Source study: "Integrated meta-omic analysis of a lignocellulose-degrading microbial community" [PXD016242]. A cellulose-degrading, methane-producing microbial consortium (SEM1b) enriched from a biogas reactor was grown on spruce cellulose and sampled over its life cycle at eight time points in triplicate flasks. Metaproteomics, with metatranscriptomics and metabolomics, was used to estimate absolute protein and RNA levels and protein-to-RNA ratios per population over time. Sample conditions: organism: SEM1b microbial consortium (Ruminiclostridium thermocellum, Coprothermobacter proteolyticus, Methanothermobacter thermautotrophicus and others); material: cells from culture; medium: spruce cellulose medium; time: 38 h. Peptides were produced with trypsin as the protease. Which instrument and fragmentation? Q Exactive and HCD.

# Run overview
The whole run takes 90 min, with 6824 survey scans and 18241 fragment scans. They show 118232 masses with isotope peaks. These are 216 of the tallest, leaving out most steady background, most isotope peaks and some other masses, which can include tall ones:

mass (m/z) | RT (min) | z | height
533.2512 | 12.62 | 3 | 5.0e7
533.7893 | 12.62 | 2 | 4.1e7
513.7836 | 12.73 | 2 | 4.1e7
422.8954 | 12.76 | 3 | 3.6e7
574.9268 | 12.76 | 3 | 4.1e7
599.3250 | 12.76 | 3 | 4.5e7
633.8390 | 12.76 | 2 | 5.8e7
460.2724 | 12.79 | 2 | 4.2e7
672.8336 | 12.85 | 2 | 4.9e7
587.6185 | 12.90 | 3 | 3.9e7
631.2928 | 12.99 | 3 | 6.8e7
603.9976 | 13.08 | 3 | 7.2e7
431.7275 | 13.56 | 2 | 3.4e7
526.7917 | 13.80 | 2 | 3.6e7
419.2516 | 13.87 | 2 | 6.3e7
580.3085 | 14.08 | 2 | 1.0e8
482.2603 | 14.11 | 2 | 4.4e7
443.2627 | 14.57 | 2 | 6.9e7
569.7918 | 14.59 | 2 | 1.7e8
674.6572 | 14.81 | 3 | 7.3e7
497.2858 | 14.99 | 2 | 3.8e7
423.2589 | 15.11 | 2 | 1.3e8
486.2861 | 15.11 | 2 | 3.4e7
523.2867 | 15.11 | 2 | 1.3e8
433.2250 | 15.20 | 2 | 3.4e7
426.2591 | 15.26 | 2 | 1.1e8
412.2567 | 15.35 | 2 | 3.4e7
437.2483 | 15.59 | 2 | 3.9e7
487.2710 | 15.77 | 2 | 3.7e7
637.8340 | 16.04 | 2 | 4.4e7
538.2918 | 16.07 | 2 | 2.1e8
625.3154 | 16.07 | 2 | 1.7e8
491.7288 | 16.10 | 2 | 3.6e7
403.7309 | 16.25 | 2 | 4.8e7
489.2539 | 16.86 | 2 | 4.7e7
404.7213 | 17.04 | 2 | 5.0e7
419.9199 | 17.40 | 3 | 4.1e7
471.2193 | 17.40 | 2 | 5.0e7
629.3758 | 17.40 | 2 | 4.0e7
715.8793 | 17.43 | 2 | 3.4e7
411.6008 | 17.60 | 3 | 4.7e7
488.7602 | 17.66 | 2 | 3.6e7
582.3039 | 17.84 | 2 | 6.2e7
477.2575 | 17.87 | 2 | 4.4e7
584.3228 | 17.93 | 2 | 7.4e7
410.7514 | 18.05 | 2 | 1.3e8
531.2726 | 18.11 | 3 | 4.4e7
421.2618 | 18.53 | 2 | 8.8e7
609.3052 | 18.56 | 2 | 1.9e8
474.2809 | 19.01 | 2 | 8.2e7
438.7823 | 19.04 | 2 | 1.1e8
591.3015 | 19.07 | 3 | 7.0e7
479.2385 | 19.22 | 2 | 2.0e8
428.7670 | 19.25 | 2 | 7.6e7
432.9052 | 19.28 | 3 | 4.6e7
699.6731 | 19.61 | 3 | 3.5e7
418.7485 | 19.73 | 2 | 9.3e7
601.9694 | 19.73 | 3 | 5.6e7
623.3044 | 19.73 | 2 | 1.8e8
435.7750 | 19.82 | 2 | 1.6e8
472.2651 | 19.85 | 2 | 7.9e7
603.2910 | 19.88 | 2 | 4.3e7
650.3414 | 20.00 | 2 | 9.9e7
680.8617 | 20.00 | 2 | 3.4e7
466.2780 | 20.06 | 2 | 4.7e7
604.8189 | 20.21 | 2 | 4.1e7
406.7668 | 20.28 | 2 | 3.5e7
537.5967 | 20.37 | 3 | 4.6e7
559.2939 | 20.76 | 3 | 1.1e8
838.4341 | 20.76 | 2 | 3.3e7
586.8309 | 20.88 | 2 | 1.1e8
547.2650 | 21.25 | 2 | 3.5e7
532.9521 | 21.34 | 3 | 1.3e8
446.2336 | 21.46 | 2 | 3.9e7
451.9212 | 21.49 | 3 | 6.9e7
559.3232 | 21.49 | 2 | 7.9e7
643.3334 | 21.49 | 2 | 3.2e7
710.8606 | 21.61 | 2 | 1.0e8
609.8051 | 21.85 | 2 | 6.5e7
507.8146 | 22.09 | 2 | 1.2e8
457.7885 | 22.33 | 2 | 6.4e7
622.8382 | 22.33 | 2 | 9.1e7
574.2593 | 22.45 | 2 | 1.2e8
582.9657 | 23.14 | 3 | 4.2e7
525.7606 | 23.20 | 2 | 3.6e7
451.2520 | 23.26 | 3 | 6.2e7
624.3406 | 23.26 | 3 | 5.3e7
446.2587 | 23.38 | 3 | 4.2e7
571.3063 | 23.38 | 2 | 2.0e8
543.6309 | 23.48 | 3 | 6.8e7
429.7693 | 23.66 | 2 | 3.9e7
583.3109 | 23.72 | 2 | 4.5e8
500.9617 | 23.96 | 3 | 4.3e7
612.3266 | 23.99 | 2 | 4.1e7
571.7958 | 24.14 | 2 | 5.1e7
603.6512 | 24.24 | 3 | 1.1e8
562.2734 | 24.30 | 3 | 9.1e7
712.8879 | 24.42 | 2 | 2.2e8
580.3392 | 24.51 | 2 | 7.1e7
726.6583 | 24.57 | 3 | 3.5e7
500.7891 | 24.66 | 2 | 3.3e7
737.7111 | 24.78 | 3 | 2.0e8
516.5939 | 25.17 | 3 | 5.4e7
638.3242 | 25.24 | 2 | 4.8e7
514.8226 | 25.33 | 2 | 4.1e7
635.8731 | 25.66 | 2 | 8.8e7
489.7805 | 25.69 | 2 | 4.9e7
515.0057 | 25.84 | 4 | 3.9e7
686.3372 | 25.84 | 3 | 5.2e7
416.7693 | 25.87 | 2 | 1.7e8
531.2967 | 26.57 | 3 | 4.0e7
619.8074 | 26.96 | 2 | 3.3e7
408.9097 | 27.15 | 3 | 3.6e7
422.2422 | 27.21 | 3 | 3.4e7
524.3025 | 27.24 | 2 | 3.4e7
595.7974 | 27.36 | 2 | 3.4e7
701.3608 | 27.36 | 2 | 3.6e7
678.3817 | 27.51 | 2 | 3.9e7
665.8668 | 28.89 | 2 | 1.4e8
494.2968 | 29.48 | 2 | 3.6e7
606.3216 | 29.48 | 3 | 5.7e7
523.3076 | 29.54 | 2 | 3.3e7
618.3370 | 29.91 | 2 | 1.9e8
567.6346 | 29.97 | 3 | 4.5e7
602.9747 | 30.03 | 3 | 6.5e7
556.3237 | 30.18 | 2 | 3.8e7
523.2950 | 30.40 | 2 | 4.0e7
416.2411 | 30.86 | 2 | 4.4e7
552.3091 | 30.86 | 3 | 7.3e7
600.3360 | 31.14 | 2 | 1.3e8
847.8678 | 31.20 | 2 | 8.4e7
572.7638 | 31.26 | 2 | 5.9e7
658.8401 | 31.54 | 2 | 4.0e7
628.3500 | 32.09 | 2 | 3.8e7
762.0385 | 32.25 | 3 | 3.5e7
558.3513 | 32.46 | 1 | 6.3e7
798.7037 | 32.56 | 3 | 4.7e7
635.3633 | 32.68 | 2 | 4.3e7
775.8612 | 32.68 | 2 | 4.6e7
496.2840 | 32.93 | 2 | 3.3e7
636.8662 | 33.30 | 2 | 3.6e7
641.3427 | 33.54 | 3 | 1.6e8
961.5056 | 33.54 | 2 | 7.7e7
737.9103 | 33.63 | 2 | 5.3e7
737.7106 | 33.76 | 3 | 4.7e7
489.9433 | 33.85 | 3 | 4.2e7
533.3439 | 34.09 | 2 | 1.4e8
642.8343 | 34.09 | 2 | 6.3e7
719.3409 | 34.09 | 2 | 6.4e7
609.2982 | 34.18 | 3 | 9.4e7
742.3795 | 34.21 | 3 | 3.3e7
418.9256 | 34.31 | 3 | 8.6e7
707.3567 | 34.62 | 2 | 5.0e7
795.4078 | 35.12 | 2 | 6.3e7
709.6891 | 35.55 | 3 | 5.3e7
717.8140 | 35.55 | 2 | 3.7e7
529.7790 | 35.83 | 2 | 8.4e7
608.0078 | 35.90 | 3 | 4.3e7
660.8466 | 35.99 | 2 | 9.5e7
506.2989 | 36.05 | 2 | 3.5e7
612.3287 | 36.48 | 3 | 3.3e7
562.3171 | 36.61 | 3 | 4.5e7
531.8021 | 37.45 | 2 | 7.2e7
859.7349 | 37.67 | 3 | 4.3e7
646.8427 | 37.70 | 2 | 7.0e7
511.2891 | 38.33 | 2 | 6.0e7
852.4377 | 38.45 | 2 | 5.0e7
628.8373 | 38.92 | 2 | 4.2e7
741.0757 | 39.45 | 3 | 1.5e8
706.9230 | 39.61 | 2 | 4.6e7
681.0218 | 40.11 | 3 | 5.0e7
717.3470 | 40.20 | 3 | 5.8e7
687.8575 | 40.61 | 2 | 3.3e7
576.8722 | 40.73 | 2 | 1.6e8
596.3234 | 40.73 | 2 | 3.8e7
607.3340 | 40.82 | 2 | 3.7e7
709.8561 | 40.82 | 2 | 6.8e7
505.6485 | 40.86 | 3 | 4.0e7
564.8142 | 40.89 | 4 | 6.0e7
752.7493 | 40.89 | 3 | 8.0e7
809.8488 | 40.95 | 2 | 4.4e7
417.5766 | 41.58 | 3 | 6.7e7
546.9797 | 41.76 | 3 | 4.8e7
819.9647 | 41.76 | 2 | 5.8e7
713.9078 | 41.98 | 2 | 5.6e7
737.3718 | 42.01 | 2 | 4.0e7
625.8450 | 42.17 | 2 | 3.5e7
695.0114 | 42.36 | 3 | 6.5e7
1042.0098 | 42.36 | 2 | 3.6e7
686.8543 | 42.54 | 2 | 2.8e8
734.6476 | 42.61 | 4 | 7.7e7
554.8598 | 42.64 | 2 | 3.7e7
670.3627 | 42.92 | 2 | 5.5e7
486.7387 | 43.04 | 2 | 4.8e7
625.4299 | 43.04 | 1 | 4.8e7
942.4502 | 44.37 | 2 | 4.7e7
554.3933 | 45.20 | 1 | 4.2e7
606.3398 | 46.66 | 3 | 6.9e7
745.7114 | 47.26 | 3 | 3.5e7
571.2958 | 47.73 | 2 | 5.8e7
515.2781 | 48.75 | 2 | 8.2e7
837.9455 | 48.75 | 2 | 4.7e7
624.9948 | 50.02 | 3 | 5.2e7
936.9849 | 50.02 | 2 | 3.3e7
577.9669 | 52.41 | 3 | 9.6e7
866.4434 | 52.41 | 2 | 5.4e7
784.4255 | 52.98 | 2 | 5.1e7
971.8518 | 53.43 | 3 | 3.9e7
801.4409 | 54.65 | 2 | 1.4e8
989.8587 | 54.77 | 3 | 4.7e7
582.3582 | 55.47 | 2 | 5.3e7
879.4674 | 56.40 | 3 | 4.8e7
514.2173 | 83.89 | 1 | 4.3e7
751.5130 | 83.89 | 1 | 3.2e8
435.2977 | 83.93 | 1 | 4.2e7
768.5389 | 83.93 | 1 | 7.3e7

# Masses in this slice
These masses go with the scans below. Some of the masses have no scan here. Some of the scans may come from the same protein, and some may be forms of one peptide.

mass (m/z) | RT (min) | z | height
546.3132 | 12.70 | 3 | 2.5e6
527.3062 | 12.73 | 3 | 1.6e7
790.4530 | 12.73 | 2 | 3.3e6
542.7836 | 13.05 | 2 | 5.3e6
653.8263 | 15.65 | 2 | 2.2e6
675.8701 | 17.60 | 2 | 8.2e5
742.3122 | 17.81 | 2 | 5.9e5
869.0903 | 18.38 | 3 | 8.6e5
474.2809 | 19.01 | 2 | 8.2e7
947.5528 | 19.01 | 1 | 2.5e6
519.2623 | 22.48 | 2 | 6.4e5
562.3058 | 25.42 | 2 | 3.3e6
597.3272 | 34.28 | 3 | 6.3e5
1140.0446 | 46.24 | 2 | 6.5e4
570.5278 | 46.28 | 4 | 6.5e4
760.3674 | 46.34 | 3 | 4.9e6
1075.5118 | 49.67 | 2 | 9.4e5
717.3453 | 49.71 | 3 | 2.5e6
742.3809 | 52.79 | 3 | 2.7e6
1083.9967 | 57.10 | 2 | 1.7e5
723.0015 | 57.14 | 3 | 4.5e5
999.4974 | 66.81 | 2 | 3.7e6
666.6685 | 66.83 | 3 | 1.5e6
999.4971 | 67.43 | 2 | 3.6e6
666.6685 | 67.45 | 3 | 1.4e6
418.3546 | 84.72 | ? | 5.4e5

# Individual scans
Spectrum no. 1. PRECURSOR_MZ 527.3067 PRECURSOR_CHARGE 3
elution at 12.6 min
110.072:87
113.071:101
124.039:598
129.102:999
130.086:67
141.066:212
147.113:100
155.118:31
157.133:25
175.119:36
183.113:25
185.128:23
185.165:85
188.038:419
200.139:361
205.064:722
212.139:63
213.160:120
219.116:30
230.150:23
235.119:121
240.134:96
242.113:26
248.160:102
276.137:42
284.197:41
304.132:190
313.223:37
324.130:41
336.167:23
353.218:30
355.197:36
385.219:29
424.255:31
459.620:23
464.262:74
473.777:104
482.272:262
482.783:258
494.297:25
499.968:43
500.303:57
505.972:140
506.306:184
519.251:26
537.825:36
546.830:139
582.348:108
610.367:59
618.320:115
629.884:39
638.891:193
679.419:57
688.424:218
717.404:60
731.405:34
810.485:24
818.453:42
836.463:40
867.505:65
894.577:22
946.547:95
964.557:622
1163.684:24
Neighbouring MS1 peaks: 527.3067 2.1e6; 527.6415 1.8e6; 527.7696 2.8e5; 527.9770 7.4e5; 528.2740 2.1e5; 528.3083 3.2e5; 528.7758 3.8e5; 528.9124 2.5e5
Top candidate: GM(ox)VLAKPGSIKPHTK
Match confidence: very strong, 99%
Peaks accounted for: H immonium (110.072); y1-H2O (129.102); y1-NH3 (130.086); b2-CH4SO (141.066); y1 (147.113); int. LA-CO (157.133); int. LA (185.128); int. VL-CO (185.165); int. AK (200.139); b2 (205.064); int. VL (213.160); y2-H2O (230.150); int. PH (235.119); b3-CH4SO (240.134); int. PGS (242.113); y2 (248.160); a3 (276.137); int. VLA (284.197); b3 (304.132); int. LAK (313.223); int. PHT (336.167); b4-CH4SO (353.218); int. PGSI (355.197); y3 (385.219); b5-CH4SO (424.255); y4-H2O (464.262); y9-H2O++ (473.777); y4 (482.272); y9++ (482.783); prec-CH4SO+++ (505.972); prec-CH4SO+++ 13C (506.306); y10-H2O++ (537.825); y10++ (546.830); y11++ (582.348); y5 (610.367); y12-H2O++ (629.884); y12++ (638.891); y13-H2O++ (679.419); y13++ (688.424); b14++ (717.404); y7 (810.485); y8 (867.505); y9-H2O (946.547); y9 (964.557); y11 (1163.684)

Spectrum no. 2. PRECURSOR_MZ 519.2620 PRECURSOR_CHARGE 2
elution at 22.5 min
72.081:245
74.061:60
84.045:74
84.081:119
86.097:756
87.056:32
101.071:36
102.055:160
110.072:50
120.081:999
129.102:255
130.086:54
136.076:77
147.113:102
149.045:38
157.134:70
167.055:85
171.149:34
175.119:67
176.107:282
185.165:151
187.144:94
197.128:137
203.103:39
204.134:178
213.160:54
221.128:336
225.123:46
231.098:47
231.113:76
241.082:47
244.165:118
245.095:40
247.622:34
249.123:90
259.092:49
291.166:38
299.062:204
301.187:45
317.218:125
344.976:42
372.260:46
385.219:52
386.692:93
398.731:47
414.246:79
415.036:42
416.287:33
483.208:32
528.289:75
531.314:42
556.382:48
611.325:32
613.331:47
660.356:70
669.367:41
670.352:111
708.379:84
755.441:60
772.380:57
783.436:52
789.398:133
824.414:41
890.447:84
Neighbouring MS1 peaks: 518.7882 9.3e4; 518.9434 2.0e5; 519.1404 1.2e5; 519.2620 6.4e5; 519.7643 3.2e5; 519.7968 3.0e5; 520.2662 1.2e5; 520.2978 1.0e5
Top candidate: FTEEVDGIK
Match confidence: strong, 95%
Peaks accounted for: V immonium (72.081); T immonium (74.061); E-H2O immonium (84.045); K-NH3 immonium (84.081); L/I immonium (86.097); E immonium (102.055); F immonium (120.081); y1-H2O (129.102); y1-NH3 (130.086); y1 (147.113); int. TE-CO (203.103); a2 (221.128); int. TE (231.098); b2-H2O (231.113); int. EE-H2O (241.082); b2 (249.123); int. EE (259.092); y3 (317.218); y7-NH3++ (386.692); y5 (531.314); y6 (660.356); y7-NH3 (772.380); y7 (789.398); y8 (890.447)

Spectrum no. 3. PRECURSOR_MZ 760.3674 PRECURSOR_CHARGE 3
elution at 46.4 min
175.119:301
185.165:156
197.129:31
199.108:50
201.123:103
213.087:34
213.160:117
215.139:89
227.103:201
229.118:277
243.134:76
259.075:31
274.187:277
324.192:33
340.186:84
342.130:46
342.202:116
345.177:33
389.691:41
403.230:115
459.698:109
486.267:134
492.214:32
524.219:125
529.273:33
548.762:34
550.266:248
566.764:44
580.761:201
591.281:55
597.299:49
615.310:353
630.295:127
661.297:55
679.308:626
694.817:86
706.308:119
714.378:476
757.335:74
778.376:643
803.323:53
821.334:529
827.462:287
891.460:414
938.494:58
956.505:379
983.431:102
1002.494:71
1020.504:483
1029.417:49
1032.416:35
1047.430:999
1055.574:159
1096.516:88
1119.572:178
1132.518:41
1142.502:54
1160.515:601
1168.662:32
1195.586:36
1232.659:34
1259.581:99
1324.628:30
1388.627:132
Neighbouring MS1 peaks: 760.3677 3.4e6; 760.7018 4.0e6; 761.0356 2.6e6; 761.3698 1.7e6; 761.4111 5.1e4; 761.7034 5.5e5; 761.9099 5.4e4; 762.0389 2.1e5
Top candidate: KADMVDDEELIELVEM(ox)EVR
Match confidence: strong, 90%
Peaks accounted for: y1 (175.119); y2 (274.187); int. ELV-H2O (324.192); int. ELV (342.202); y6++ (389.691); y3 (403.230); y4-CH4SO (486.267); y4 (550.266); y5-CH4SO (615.310); b11++ (630.295); y5-H2O (661.297); y5 (679.308); b12++ (694.817); y6-CH4SO (714.378); y6 (778.376); y7-CH4SO (827.462); y7 (891.460); y8-CH4SO (956.505); y8-H2O (1002.494); y8 (1020.504); b11 (1259.581); b12 (1388.627)

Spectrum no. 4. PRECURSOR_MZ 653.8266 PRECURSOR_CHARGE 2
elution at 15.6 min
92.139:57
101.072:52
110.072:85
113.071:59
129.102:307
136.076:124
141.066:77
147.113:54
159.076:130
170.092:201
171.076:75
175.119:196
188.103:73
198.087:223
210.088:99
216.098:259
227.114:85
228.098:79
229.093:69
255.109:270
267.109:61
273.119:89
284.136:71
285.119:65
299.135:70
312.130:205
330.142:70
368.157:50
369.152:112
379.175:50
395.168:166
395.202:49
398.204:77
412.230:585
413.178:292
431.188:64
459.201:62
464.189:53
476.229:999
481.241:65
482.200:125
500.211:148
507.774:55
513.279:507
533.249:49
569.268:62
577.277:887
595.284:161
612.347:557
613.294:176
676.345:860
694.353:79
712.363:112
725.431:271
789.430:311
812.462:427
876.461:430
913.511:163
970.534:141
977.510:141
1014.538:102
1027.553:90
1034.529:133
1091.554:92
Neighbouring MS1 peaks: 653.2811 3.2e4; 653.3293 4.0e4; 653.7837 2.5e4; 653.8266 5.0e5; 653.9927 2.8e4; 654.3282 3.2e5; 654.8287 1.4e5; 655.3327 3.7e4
Top candidate: GGTGGTSLVTPGM(ox)R
Match confidence: strong, 95%
Not ruled out: GGTGGTSLVTP(ox)GMR (very weak, 5%)
Peaks accounted for (top candidate): int. GT-H2O (141.066); int. GT (159.076); y1 (175.119); a3 (188.103); b3-H2O (198.087); b3 (216.098); b4-H2O (255.109); b4 (273.119); b5-H2O (312.130); b5 (330.142); y3 (379.175); y4-CH4SO (412.230); b6-H2O (413.178); b6 (431.188); y4-NH3 (459.201); y4 (476.229); b7-H2O (500.211); y5-CH4SO (513.279); y5 (577.277); y6-CH4SO (612.347); b8-H2O (613.294); y6 (676.345); b9-H2O (712.363); y7-CH4SO (725.431); y7 (789.430); y8-CH4SO (812.462); y8 (876.461); y9-CH4SO (913.511); y10-CH4SO (970.534); y9 (977.510); y11-CH4SO (1027.553); y10 (1034.529); y11 (1091.554)

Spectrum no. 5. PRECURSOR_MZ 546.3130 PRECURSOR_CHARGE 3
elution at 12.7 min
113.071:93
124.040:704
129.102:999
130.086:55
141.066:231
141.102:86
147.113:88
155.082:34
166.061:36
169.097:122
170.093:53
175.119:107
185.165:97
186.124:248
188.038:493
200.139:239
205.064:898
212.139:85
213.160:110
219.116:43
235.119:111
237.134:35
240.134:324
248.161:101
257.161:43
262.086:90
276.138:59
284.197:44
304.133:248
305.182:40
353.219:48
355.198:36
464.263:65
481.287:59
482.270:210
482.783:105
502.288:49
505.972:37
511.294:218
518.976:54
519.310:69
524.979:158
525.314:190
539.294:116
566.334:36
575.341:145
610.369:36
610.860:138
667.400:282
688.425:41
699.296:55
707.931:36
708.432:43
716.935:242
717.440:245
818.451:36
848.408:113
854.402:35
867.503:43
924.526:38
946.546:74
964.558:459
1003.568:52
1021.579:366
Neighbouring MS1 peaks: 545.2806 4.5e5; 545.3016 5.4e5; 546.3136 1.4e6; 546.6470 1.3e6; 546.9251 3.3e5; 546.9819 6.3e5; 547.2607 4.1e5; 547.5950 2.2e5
Top candidate: GM(ox)VLAK(cam)PGSIKPHTK
Match confidence: very weak, 25%
Not ruled out: GM(ox)VLAKPGSIK(cam)PHTK (very weak, 20%); something else (weak, 55%)
Peaks accounted for (top candidate): y1-H2O (129.102); y1-NH3 (130.086); b2-CH4SO (141.066); y1 (147.113); b2 (205.064); b3-CH4SO (240.134); y2 (248.161); a3 (276.138); int. VLA (284.197); b3 (304.133); b4-CH4SO (353.219); int. PGSI (355.198); y4-H2O (464.263); y4 (482.270); y9++ (482.783); prec-CH4SO+++ (524.979); prec-CH4SO+++ 13C (525.314); y10-H2O++ (566.334); y10++ (575.341); y5 (610.369); y11++ (610.860); y12++ (667.400); y13-H2O++ (707.931); y13-H2O++ 13C (708.432); y13++ (716.935); y13++ 13C (717.440); y8 (867.503); y9-H2O (946.546); y9 (964.558)

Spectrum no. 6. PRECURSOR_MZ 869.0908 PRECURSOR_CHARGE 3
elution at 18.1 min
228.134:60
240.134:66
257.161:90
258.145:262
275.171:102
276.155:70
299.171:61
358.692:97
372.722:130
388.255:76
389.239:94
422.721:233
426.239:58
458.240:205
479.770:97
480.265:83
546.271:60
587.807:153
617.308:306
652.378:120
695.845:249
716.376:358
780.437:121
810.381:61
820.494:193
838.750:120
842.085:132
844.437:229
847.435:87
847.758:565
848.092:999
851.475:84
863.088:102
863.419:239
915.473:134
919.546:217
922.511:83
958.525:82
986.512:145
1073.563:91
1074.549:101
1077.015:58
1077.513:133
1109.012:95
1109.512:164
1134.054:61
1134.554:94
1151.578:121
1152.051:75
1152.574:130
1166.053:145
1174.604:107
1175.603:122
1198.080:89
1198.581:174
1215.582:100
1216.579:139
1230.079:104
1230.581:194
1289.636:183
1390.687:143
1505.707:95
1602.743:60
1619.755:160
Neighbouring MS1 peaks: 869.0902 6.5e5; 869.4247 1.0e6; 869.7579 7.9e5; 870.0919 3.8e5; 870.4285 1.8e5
Top candidate: none found

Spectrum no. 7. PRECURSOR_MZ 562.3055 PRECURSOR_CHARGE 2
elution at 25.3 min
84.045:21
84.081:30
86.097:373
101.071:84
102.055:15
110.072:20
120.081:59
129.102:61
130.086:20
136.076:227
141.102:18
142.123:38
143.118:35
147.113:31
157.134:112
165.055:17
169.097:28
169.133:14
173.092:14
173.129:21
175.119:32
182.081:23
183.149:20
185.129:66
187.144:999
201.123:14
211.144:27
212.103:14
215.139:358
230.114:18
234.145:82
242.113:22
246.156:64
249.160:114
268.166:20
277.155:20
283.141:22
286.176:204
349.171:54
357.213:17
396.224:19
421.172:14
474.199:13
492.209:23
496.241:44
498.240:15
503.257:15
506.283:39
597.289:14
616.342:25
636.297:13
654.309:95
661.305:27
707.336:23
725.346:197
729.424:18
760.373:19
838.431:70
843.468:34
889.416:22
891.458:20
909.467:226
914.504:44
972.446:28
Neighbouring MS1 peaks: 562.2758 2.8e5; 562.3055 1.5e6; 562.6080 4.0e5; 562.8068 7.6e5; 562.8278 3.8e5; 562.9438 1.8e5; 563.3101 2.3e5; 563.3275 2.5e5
Top candidate: TIAIAGTFDSK
Match confidence: very strong, 99%
Peaks accounted for: K-NH3 immonium (84.081); L/I immonium (86.097); F immonium (120.081); y1-H2O (129.102); y1-NH3 (130.086); y1 (147.113); int. IA-CO (157.134); int. IA (185.129); a2 (187.144); int. AGT-H2O (212.103); b2 (215.139); int. AGT (230.114); y2 (234.145); b3-H2O (268.166); b3 (286.176); y3 (349.171); int. GTFD (421.172); y4 (496.241); y5 (597.289); y6-H2O (636.297); y6 (654.309); y7-H2O (707.336); y7 (725.346); y8 (838.431); y9-H2O (891.458); y9 (909.467)
Probable co-eluting peptide: YIATSIM(ox)EVYHDAR [z=3] - y1 (175.119); y2 (246.156); b2 (277.155); y4 (498.240); y5 (661.305); y6 (760.373); y7 (889.416)

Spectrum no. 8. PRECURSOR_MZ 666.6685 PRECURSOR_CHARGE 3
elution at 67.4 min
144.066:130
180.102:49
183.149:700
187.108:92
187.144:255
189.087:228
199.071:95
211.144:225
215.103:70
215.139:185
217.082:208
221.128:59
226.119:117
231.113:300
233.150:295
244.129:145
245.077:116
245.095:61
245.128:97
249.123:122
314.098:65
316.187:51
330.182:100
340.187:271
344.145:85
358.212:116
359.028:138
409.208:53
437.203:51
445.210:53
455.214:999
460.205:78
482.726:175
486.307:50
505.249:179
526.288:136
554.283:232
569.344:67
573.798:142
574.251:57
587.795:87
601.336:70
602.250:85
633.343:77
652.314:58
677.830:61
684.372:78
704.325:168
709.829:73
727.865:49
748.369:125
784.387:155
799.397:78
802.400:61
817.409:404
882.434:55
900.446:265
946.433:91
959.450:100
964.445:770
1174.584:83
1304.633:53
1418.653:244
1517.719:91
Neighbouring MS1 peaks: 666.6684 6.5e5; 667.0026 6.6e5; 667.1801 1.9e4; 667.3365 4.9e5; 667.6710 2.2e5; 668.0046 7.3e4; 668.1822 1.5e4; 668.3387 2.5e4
Top candidate: DTDKPFLM(ox)PIEDVFTIT
Match confidence: very strong, 99%
Peaks accounted for: a2 (189.087); b2-H2O (199.071); y2-H2O (215.139); b2 (217.082); y2 (233.150); b3-H2O (314.098); y3-H2O (316.187); int. PIE (340.187); int. EDV (344.145); int. PFL (358.212); b7++ (409.208); int. PIED (455.214); b4 (460.205); b8++ (482.726); int. KPFL (486.307); int. PFLM(ox) (505.249); int. PIEDV (554.283); b10++ (587.795); b11++ (652.314); b6 (704.325); b12++ (709.829); b7-H2O (799.397); b7 (817.409); b8-CH4SO (900.446); b8-H2O (946.433); b8 (964.445); b10 (1174.584); b12 (1418.653); b13 (1517.719)

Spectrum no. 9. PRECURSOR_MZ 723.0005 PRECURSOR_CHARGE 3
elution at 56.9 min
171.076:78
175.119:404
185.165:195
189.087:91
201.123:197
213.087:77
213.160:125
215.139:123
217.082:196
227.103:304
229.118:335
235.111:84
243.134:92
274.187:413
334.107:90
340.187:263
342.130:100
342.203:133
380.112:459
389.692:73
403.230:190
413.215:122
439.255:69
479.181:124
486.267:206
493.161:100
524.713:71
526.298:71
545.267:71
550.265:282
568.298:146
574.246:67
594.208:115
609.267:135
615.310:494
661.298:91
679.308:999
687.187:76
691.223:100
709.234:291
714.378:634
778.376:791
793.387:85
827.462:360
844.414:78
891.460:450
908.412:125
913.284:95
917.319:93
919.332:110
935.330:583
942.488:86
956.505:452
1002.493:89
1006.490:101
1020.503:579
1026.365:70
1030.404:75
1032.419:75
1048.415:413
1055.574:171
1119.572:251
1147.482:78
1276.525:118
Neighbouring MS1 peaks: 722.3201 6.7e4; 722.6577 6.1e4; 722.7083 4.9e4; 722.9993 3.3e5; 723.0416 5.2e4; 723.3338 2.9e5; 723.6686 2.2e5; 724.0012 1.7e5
Relative to scan 3, the neutral mass is about 112.10 Da lighter. The peaks in common include that scan's y2, y3, y4, y5, y6, y6++, y7 and y8. Moved by the same mass: that scan's b11 to 1147.482 (b10 here), b12 to 1276.525 (b11 here).
Top candidate: ADM(ox)VDDEELIELVEM(ox)EVR
Match confidence: very strong, 99%
Peaks accounted for: y1 (175.119); y2 (274.187); b3 (334.107); int. ELV (342.203); y6++ (389.692); y3 (403.230); y4-CH4SO (486.267); y4 (550.265); y5-CH4SO (615.310); y5-H2O (661.298); y5 (679.308); y6-CH4SO (714.378); y6 (778.376); y7-CH4SO (827.462); y7 (891.460); y8-CH4SO (956.505); y8-H2O (1002.493); y8 (1020.503); b10 (1147.482); b11 (1276.525)

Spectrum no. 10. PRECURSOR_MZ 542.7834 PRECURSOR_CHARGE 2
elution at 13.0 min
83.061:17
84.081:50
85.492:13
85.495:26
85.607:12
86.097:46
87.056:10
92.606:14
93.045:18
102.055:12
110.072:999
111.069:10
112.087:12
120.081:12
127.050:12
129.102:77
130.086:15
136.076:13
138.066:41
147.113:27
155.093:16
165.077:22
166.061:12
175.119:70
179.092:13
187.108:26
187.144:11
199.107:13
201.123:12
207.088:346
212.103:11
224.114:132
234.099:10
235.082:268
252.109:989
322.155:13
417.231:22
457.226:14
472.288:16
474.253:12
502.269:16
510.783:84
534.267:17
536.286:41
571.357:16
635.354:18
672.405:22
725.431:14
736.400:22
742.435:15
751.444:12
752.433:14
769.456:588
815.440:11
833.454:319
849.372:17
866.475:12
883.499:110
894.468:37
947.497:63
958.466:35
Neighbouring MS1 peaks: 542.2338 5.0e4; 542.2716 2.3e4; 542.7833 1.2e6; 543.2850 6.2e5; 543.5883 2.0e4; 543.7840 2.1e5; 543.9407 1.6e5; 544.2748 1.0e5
Top candidate: HNPTVTLM(ox)R
Match confidence: very strong, 99%
Peaks accounted for: L/I immonium (86.097); N immonium (87.056); H immonium (110.072); R-NH3 immonium (112.087); y1 (175.119); int. PT (199.107); int. TV (201.123); int. NP (212.103); a2 (224.114); b2-H2O (234.099); b2-NH3 (235.082); b2 (252.109); y2 (322.155); y7++ (417.231); y4-CH4SO (472.288); y8++ (474.253); prec-CH4SO++ (510.783); prec-NH3++ (534.267); y4 (536.286); y5-CH4SO (571.357); y5 (635.354); y6-CH4SO (672.405); y6 (736.400); y7-CH4SO (769.456); y7-H2O (815.440); y7 (833.454); y8-CH4SO (883.499); y8 (947.497)

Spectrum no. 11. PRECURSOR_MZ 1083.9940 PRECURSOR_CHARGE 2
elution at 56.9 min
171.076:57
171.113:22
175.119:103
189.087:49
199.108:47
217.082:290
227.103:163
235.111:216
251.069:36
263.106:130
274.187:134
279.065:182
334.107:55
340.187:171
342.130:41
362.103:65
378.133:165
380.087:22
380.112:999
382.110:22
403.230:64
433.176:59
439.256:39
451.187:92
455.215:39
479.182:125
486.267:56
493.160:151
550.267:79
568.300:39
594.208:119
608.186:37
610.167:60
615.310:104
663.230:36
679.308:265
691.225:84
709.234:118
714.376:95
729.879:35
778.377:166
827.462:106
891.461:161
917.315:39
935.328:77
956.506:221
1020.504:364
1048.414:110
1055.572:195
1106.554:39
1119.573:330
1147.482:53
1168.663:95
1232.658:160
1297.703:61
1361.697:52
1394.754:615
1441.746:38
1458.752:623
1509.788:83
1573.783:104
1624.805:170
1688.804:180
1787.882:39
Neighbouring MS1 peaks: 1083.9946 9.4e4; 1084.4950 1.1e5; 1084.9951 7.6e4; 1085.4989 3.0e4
Same neutral mass as scan 9, in a different charge state and at about the same time. Shared peaks include that scan's y1, y2, y3, y4, y5, y6, y7 and y8.
Top candidate: ADM(ox)VDDEELIELVEM(ox)EVR
Match confidence: very strong, 99%
Peaks accounted for: y1 (175.119); y2 (274.187); b3 (334.107); y3 (403.230); b4 (433.176); y4-CH4SO (486.267); y4 (550.267); y5-CH4SO (615.310); b6 (663.230); y5 (679.308); y6-CH4SO (714.376); y6 (778.377); y7-CH4SO (827.462); y7 (891.461); y8-CH4SO (956.506); y8 (1020.504); b10 (1147.482)

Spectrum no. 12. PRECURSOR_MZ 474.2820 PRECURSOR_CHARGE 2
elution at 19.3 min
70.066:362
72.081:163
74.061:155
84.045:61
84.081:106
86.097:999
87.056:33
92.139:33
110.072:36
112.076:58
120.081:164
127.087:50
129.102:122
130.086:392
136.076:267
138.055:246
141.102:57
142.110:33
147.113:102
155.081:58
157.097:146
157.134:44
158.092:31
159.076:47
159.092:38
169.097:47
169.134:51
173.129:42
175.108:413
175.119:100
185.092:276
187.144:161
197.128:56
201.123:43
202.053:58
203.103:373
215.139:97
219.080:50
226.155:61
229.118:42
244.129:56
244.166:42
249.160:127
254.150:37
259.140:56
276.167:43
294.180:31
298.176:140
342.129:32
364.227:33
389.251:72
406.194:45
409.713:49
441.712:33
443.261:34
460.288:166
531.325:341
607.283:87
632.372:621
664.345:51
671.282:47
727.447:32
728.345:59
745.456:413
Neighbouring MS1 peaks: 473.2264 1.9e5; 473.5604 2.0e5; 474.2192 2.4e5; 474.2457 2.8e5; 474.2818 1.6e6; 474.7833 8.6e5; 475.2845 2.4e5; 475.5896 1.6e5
Top candidate: TTLTAAITR
Match confidence: very strong, 99%
Peaks accounted for: a1 (74.061); L/I immonium (86.097); y1-NH3 (158.092); a2 (175.108); y1 (175.119); b2-H2O (185.092); int. TL-CO (187.144); int. TL-H2O (197.128); b2 (203.103); int. TL (215.139); int. TAA (244.129); y2-NH3 (259.140); y2 (276.167); b3-H2O (298.176); y7-H2O++ (364.227); y3 (389.251); y4-NH3 (443.261); y4 (460.288); y5 (531.325); y6 (632.372); y7-H2O (727.447); y7 (745.456)

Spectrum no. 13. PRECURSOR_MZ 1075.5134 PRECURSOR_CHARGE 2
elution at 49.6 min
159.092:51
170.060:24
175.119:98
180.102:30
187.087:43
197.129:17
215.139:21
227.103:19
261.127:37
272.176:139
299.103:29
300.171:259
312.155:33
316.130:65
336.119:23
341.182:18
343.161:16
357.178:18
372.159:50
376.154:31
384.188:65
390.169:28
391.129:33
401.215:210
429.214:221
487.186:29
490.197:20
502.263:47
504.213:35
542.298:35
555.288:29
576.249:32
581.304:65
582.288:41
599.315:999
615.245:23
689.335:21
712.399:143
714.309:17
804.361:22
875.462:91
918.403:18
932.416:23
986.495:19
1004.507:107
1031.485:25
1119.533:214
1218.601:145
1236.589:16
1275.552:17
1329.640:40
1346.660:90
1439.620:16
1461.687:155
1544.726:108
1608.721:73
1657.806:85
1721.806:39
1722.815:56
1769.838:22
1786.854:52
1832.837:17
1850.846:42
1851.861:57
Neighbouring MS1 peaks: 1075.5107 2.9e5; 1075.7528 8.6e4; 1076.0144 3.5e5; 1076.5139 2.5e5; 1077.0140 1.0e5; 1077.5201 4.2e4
Top candidate: IWELM(ox)EQVDN(deam)YIPTPER
Match confidence: weak, 55%
Not ruled out: IWELM(ox)EQ(deam)VDNYIPTPER (weak, 40%)
Peaks accounted for (top candidate): W immonium (159.092); y1 (175.119); int. PE (227.103); int. LM(ox) (261.127); a2 (272.176); b2 (300.171); int. WE (316.130); int. QVD (343.161); int. EQV (357.178); int. ELM(ox)-H2O (372.159); y3-NH3 (384.188); int. ELM(ox) (390.169); y3 (401.215); b3 (429.214); y4 (502.263); int. M(ox)EQV (504.213); b4 (542.298); int. WELM(ox) (576.249); y5-H2O (581.304); y5-NH3 (582.288); y5 (599.315); b5 (689.335); y6 (712.399); y7 (875.462); b10 (1275.552); y12 (1461.687); y13-CH4SO (1544.726); y13 (1608.721); y14-CH4SO (1657.806); y14 (1721.806); y14 13C (1722.815); y15-CH4SO (1786.854); y15-H2O (1832.837); y15 (1850.846); y15 13C (1851.861)

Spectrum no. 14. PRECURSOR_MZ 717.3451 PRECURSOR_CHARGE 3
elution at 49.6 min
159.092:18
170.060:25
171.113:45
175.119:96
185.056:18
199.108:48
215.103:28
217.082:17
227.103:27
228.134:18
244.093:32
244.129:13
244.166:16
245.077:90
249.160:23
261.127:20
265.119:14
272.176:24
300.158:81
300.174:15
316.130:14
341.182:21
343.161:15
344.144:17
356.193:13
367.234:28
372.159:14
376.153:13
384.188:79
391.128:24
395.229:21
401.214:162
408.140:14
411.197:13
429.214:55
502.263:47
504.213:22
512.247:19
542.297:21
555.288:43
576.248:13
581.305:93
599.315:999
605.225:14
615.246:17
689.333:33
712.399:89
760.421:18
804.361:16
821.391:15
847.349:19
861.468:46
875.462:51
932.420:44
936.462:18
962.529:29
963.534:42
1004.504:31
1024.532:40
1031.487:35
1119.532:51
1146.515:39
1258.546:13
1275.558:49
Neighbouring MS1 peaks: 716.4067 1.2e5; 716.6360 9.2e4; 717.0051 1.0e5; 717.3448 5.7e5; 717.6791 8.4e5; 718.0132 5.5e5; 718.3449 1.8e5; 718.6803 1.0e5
Top candidate: IWELM(ox)EQVDN(deam)YIPTPER
Match confidence: moderate, 70%
Not ruled out: IWELM(ox)EQ(deam)VDNYIPTPER (very weak, 20%)
Peaks accounted for (top candidate): W immonium (159.092); int. PT-CO (171.113); y1 (175.119); int. PT (199.108); int. VD (215.103); int. PE (227.103); int. QV (228.134); int. LM(ox) (261.127); a2 (272.176); y5++ (300.158); b2 (300.174); int. WE (316.130); int. QVD (343.161); y3-NH3 (384.188); y3 (401.214); b3 (429.214); y4 (502.263); int. M(ox)EQV (504.213); b4 (542.297); int. WELM(ox) (576.248); y5-H2O (581.305); y5 (599.315); b5 (689.333); y6 (712.399); y7 (875.462); b10 (1275.558)

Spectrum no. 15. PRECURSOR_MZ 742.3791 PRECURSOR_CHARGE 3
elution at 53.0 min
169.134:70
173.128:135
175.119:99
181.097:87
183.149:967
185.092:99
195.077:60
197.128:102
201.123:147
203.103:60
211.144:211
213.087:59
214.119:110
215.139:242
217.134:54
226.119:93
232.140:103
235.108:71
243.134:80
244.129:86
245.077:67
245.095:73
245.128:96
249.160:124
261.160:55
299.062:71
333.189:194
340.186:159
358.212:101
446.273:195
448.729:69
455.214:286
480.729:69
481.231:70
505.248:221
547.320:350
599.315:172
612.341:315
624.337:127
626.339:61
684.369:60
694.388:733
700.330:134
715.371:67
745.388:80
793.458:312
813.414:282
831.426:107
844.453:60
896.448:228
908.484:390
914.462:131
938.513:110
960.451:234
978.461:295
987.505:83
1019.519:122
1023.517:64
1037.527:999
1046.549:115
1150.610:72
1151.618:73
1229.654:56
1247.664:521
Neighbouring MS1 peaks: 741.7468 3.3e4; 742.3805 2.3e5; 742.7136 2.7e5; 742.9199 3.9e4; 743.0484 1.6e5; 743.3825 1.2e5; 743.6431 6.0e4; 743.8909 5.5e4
Top candidate: no peptide assigned

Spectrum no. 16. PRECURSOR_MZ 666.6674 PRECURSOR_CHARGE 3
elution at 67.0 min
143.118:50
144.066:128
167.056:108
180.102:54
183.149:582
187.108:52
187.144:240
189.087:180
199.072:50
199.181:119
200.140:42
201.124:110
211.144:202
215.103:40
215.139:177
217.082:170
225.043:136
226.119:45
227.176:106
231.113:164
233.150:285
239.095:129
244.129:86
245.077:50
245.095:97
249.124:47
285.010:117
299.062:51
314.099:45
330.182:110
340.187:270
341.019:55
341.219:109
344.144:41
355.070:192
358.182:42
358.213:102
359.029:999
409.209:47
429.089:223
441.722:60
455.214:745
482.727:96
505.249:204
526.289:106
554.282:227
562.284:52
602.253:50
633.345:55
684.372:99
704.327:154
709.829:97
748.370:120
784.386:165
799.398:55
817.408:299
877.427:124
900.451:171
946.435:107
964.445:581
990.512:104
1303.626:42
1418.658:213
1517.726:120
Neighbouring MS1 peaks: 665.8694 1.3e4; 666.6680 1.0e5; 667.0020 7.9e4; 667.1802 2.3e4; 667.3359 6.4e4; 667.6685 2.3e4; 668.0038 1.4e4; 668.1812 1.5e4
Same precursor as scan 8 and at about the same time. The peaks in common include that scan's b7, b7++, b8, b8++, b12, b12++, b13 and y2.
Top candidate: DTDKPFLM(ox)PIEDVFTIT
Match confidence: very strong, 99%
Peaks accounted for: a2 (189.087); b2-H2O (199.072); y2-H2O (215.139); b2 (217.082); y2 (233.150); b3-H2O (314.099); int. PIE (340.187); int. EDV (344.144); int. LM(ox)P (358.182); int. PFL (358.213); b7++ (409.209); int. PIED (455.214); b8++ (482.727); int. PFLM(ox) (505.249); int. PIEDV (554.282); b6 (704.327); b12++ (709.829); b7-H2O (799.398); b7 (817.408); b8-CH4SO (900.451); b8-H2O (946.435); b8 (964.445); b11 (1303.626); b12 (1418.658); b13 (1517.726)

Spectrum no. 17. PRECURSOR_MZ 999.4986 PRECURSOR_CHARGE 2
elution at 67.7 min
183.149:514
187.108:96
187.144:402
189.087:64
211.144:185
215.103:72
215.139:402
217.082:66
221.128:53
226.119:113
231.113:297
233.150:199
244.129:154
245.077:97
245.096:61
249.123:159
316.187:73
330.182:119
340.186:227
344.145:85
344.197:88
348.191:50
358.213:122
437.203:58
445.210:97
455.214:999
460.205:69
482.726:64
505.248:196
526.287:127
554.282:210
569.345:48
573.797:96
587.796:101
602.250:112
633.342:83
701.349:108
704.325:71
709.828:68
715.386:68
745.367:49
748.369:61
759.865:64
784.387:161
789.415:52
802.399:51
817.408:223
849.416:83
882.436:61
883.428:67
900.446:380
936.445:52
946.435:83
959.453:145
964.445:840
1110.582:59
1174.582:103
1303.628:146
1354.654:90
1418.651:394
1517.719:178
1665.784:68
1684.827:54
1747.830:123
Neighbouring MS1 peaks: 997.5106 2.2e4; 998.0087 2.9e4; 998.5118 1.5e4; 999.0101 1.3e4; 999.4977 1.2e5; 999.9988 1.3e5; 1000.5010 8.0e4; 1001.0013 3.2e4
The same neutral mass as scan 8, in a different charge state and at about the same time. Recurring here: that scan's b8, b8++, b10, b10++, b12, b12++, b13 and y2.
Top candidate: DTDKPFLM(ox)PIEDVFTIT
Match confidence: very strong, 99%
Peaks accounted for: a2 (189.087); y2-H2O (215.139); b2 (217.082); y2 (233.150); y3-H2O (316.187); int. VFT-H2O (330.182); int. PIE (340.186); int. EDV (344.145); int. VFT (348.191); int. PFL (358.213); int. PIED (455.214); b4 (460.205); b8++ (482.726); int. PFLM(ox) (505.248); int. PIEDV (554.282); b10++ (587.796); int. PIEDVF (701.349); b6 (704.325); b12++ (709.828); int. PFLM(ox)PI (715.386); a7 (789.415); b7 (817.408); b15++ (883.428); b8-CH4SO (900.446); a8 (936.445); b8-H2O (946.435); b8 (964.445); b10-CH4SO (1110.582); b10 (1174.582); b11 (1303.628); b12-CH4SO (1354.654); b12 (1418.651); b13 (1517.719); b15-H2O (1747.830)

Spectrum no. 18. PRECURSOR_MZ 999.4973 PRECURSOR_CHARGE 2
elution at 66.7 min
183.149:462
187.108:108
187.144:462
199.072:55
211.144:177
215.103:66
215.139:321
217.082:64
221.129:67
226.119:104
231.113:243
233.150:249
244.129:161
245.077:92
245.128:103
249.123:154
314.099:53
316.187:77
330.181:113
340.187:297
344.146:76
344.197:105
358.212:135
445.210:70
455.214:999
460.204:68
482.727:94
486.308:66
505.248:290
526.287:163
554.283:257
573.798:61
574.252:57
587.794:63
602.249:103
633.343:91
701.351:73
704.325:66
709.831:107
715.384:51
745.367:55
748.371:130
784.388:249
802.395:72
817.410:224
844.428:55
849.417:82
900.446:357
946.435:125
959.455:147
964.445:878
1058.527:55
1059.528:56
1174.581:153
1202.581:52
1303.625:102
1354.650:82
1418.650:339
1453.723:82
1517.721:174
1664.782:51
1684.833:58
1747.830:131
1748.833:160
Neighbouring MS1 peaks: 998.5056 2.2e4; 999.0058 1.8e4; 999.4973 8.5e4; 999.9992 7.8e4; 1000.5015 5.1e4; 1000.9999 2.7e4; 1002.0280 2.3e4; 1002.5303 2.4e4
Same neutral mass as scan 16, at another charge and at about the same time. Shared peaks include that scan's b7, b8, b8++, b11, b12, b12++, b13 and y2.
Top candidate: DTDKPFLM(ox)PIEDVFTIT
Match confidence: very strong, 99%
Peaks accounted for: b2-H2O (199.072); y2-H2O (215.139); b2 (217.082); y2 (233.150); b3-H2O (314.099); y3-H2O (316.187); int. PIE (340.187); int. EDV (344.146); int. PFL (358.212); int. PIED (455.214); b4 (460.204); b8++ (482.727); int. KPFL (486.308); int. PFLM(ox) (505.248); int. PIEDV (554.283); b10++ (587.794); int. PIEDVF (701.351); b6 (704.325); b12++ (709.831); int. PFLM(ox)PI (715.384); b7 (817.410); b8-CH4SO (900.446); b8-H2O (946.435); b8 (964.445); b10 (1174.581); b11 (1303.625); b12-CH4SO (1354.650); b12 (1418.650); b13-CH4SO (1453.723); b13 (1517.721); b14 (1664.782); b15-H2O (1747.830); b15-H2O 13C (1748.833)

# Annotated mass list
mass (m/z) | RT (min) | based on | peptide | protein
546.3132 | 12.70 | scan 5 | GM(ox)VLAK(cam)PGSIKPHTK (only a guess) | tufA, if the peptide is right
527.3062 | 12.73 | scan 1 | GM(ox)VLAKPGSIKPHTK | tufA
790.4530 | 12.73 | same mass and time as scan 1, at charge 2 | GM(ox)VLAKPGSIKPHTK | tufA
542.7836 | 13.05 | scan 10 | HNPTVTLM(ox)R | Uncharacterized protein, UPF0261 family (A0A1H3EEV4)
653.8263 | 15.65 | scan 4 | GGTGGTSLVTPGM(ox)R (site uncertain) | Uncharacterized protein, UPF0261 family (A0A1H3EEV4)
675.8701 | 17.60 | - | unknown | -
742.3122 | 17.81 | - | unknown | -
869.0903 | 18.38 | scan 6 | unknown | -
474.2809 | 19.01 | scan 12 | TTLTAAITR | tufA
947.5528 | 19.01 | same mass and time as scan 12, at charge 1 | TTLTAAITR | tufA
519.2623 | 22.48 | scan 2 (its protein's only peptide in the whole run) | FTEEVDGIK | Uncharacterized protein (L7VJJ5) (rests on one peptide)
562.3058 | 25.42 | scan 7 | TIAIAGTFDSK | Uncharacterized protein, UPF0261 family (A0A1H3EEV4)
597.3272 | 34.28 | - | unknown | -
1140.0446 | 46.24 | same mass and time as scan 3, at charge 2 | KADMVDDEELIELVEM(ox)EVR | tufA
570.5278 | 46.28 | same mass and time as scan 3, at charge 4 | KADMVDDEELIELVEM(ox)EVR | tufA
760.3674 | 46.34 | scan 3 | KADMVDDEELIELVEM(ox)EVR | tufA
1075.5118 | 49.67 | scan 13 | IWELM(ox)EQVDN(deam)YIPTPER (site uncertain) | tufA
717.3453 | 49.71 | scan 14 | IWELM(ox)EQVDN(deam)YIPTPER (uncertain) | tufA
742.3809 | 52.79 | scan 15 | unknown | -
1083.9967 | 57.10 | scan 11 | ADM(ox)VDDEELIELVEM(ox)EVR | tufA
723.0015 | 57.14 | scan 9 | ADM(ox)VDDEELIELVEM(ox)EVR | tufA
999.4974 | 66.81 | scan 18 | DTDKPFLM(ox)PIEDVFTIT | tufA
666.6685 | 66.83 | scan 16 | DTDKPFLM(ox)PIEDVFTIT | tufA
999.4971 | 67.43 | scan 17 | DTDKPFLM(ox)PIEDVFTIT | tufA
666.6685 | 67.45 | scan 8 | DTDKPFLM(ox)PIEDVFTIT | tufA
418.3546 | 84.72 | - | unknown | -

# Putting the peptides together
- Scans 1, 3, 8, 9, 11, 12, 13, 14, 16, 17 and 18: 6 peptides of Elongation factor Tu (tufA, F4LRF2, Tepidanaerobacter acetatoxydans). These scans cover residues 26-34, 137-155, 194-227 and 296-310 of its 401 residues. Scan 5 may belong here too.
- Scans 4, 7 and 10: 3 peptides of Uncharacterized protein, UPF0261 family (SAMN05660923_02908, A0A1H3EEV4, Tepidimicrobium xylanilyticum). These scans cover residues 3-13, 100-113 and 302-310 of its 406 residues.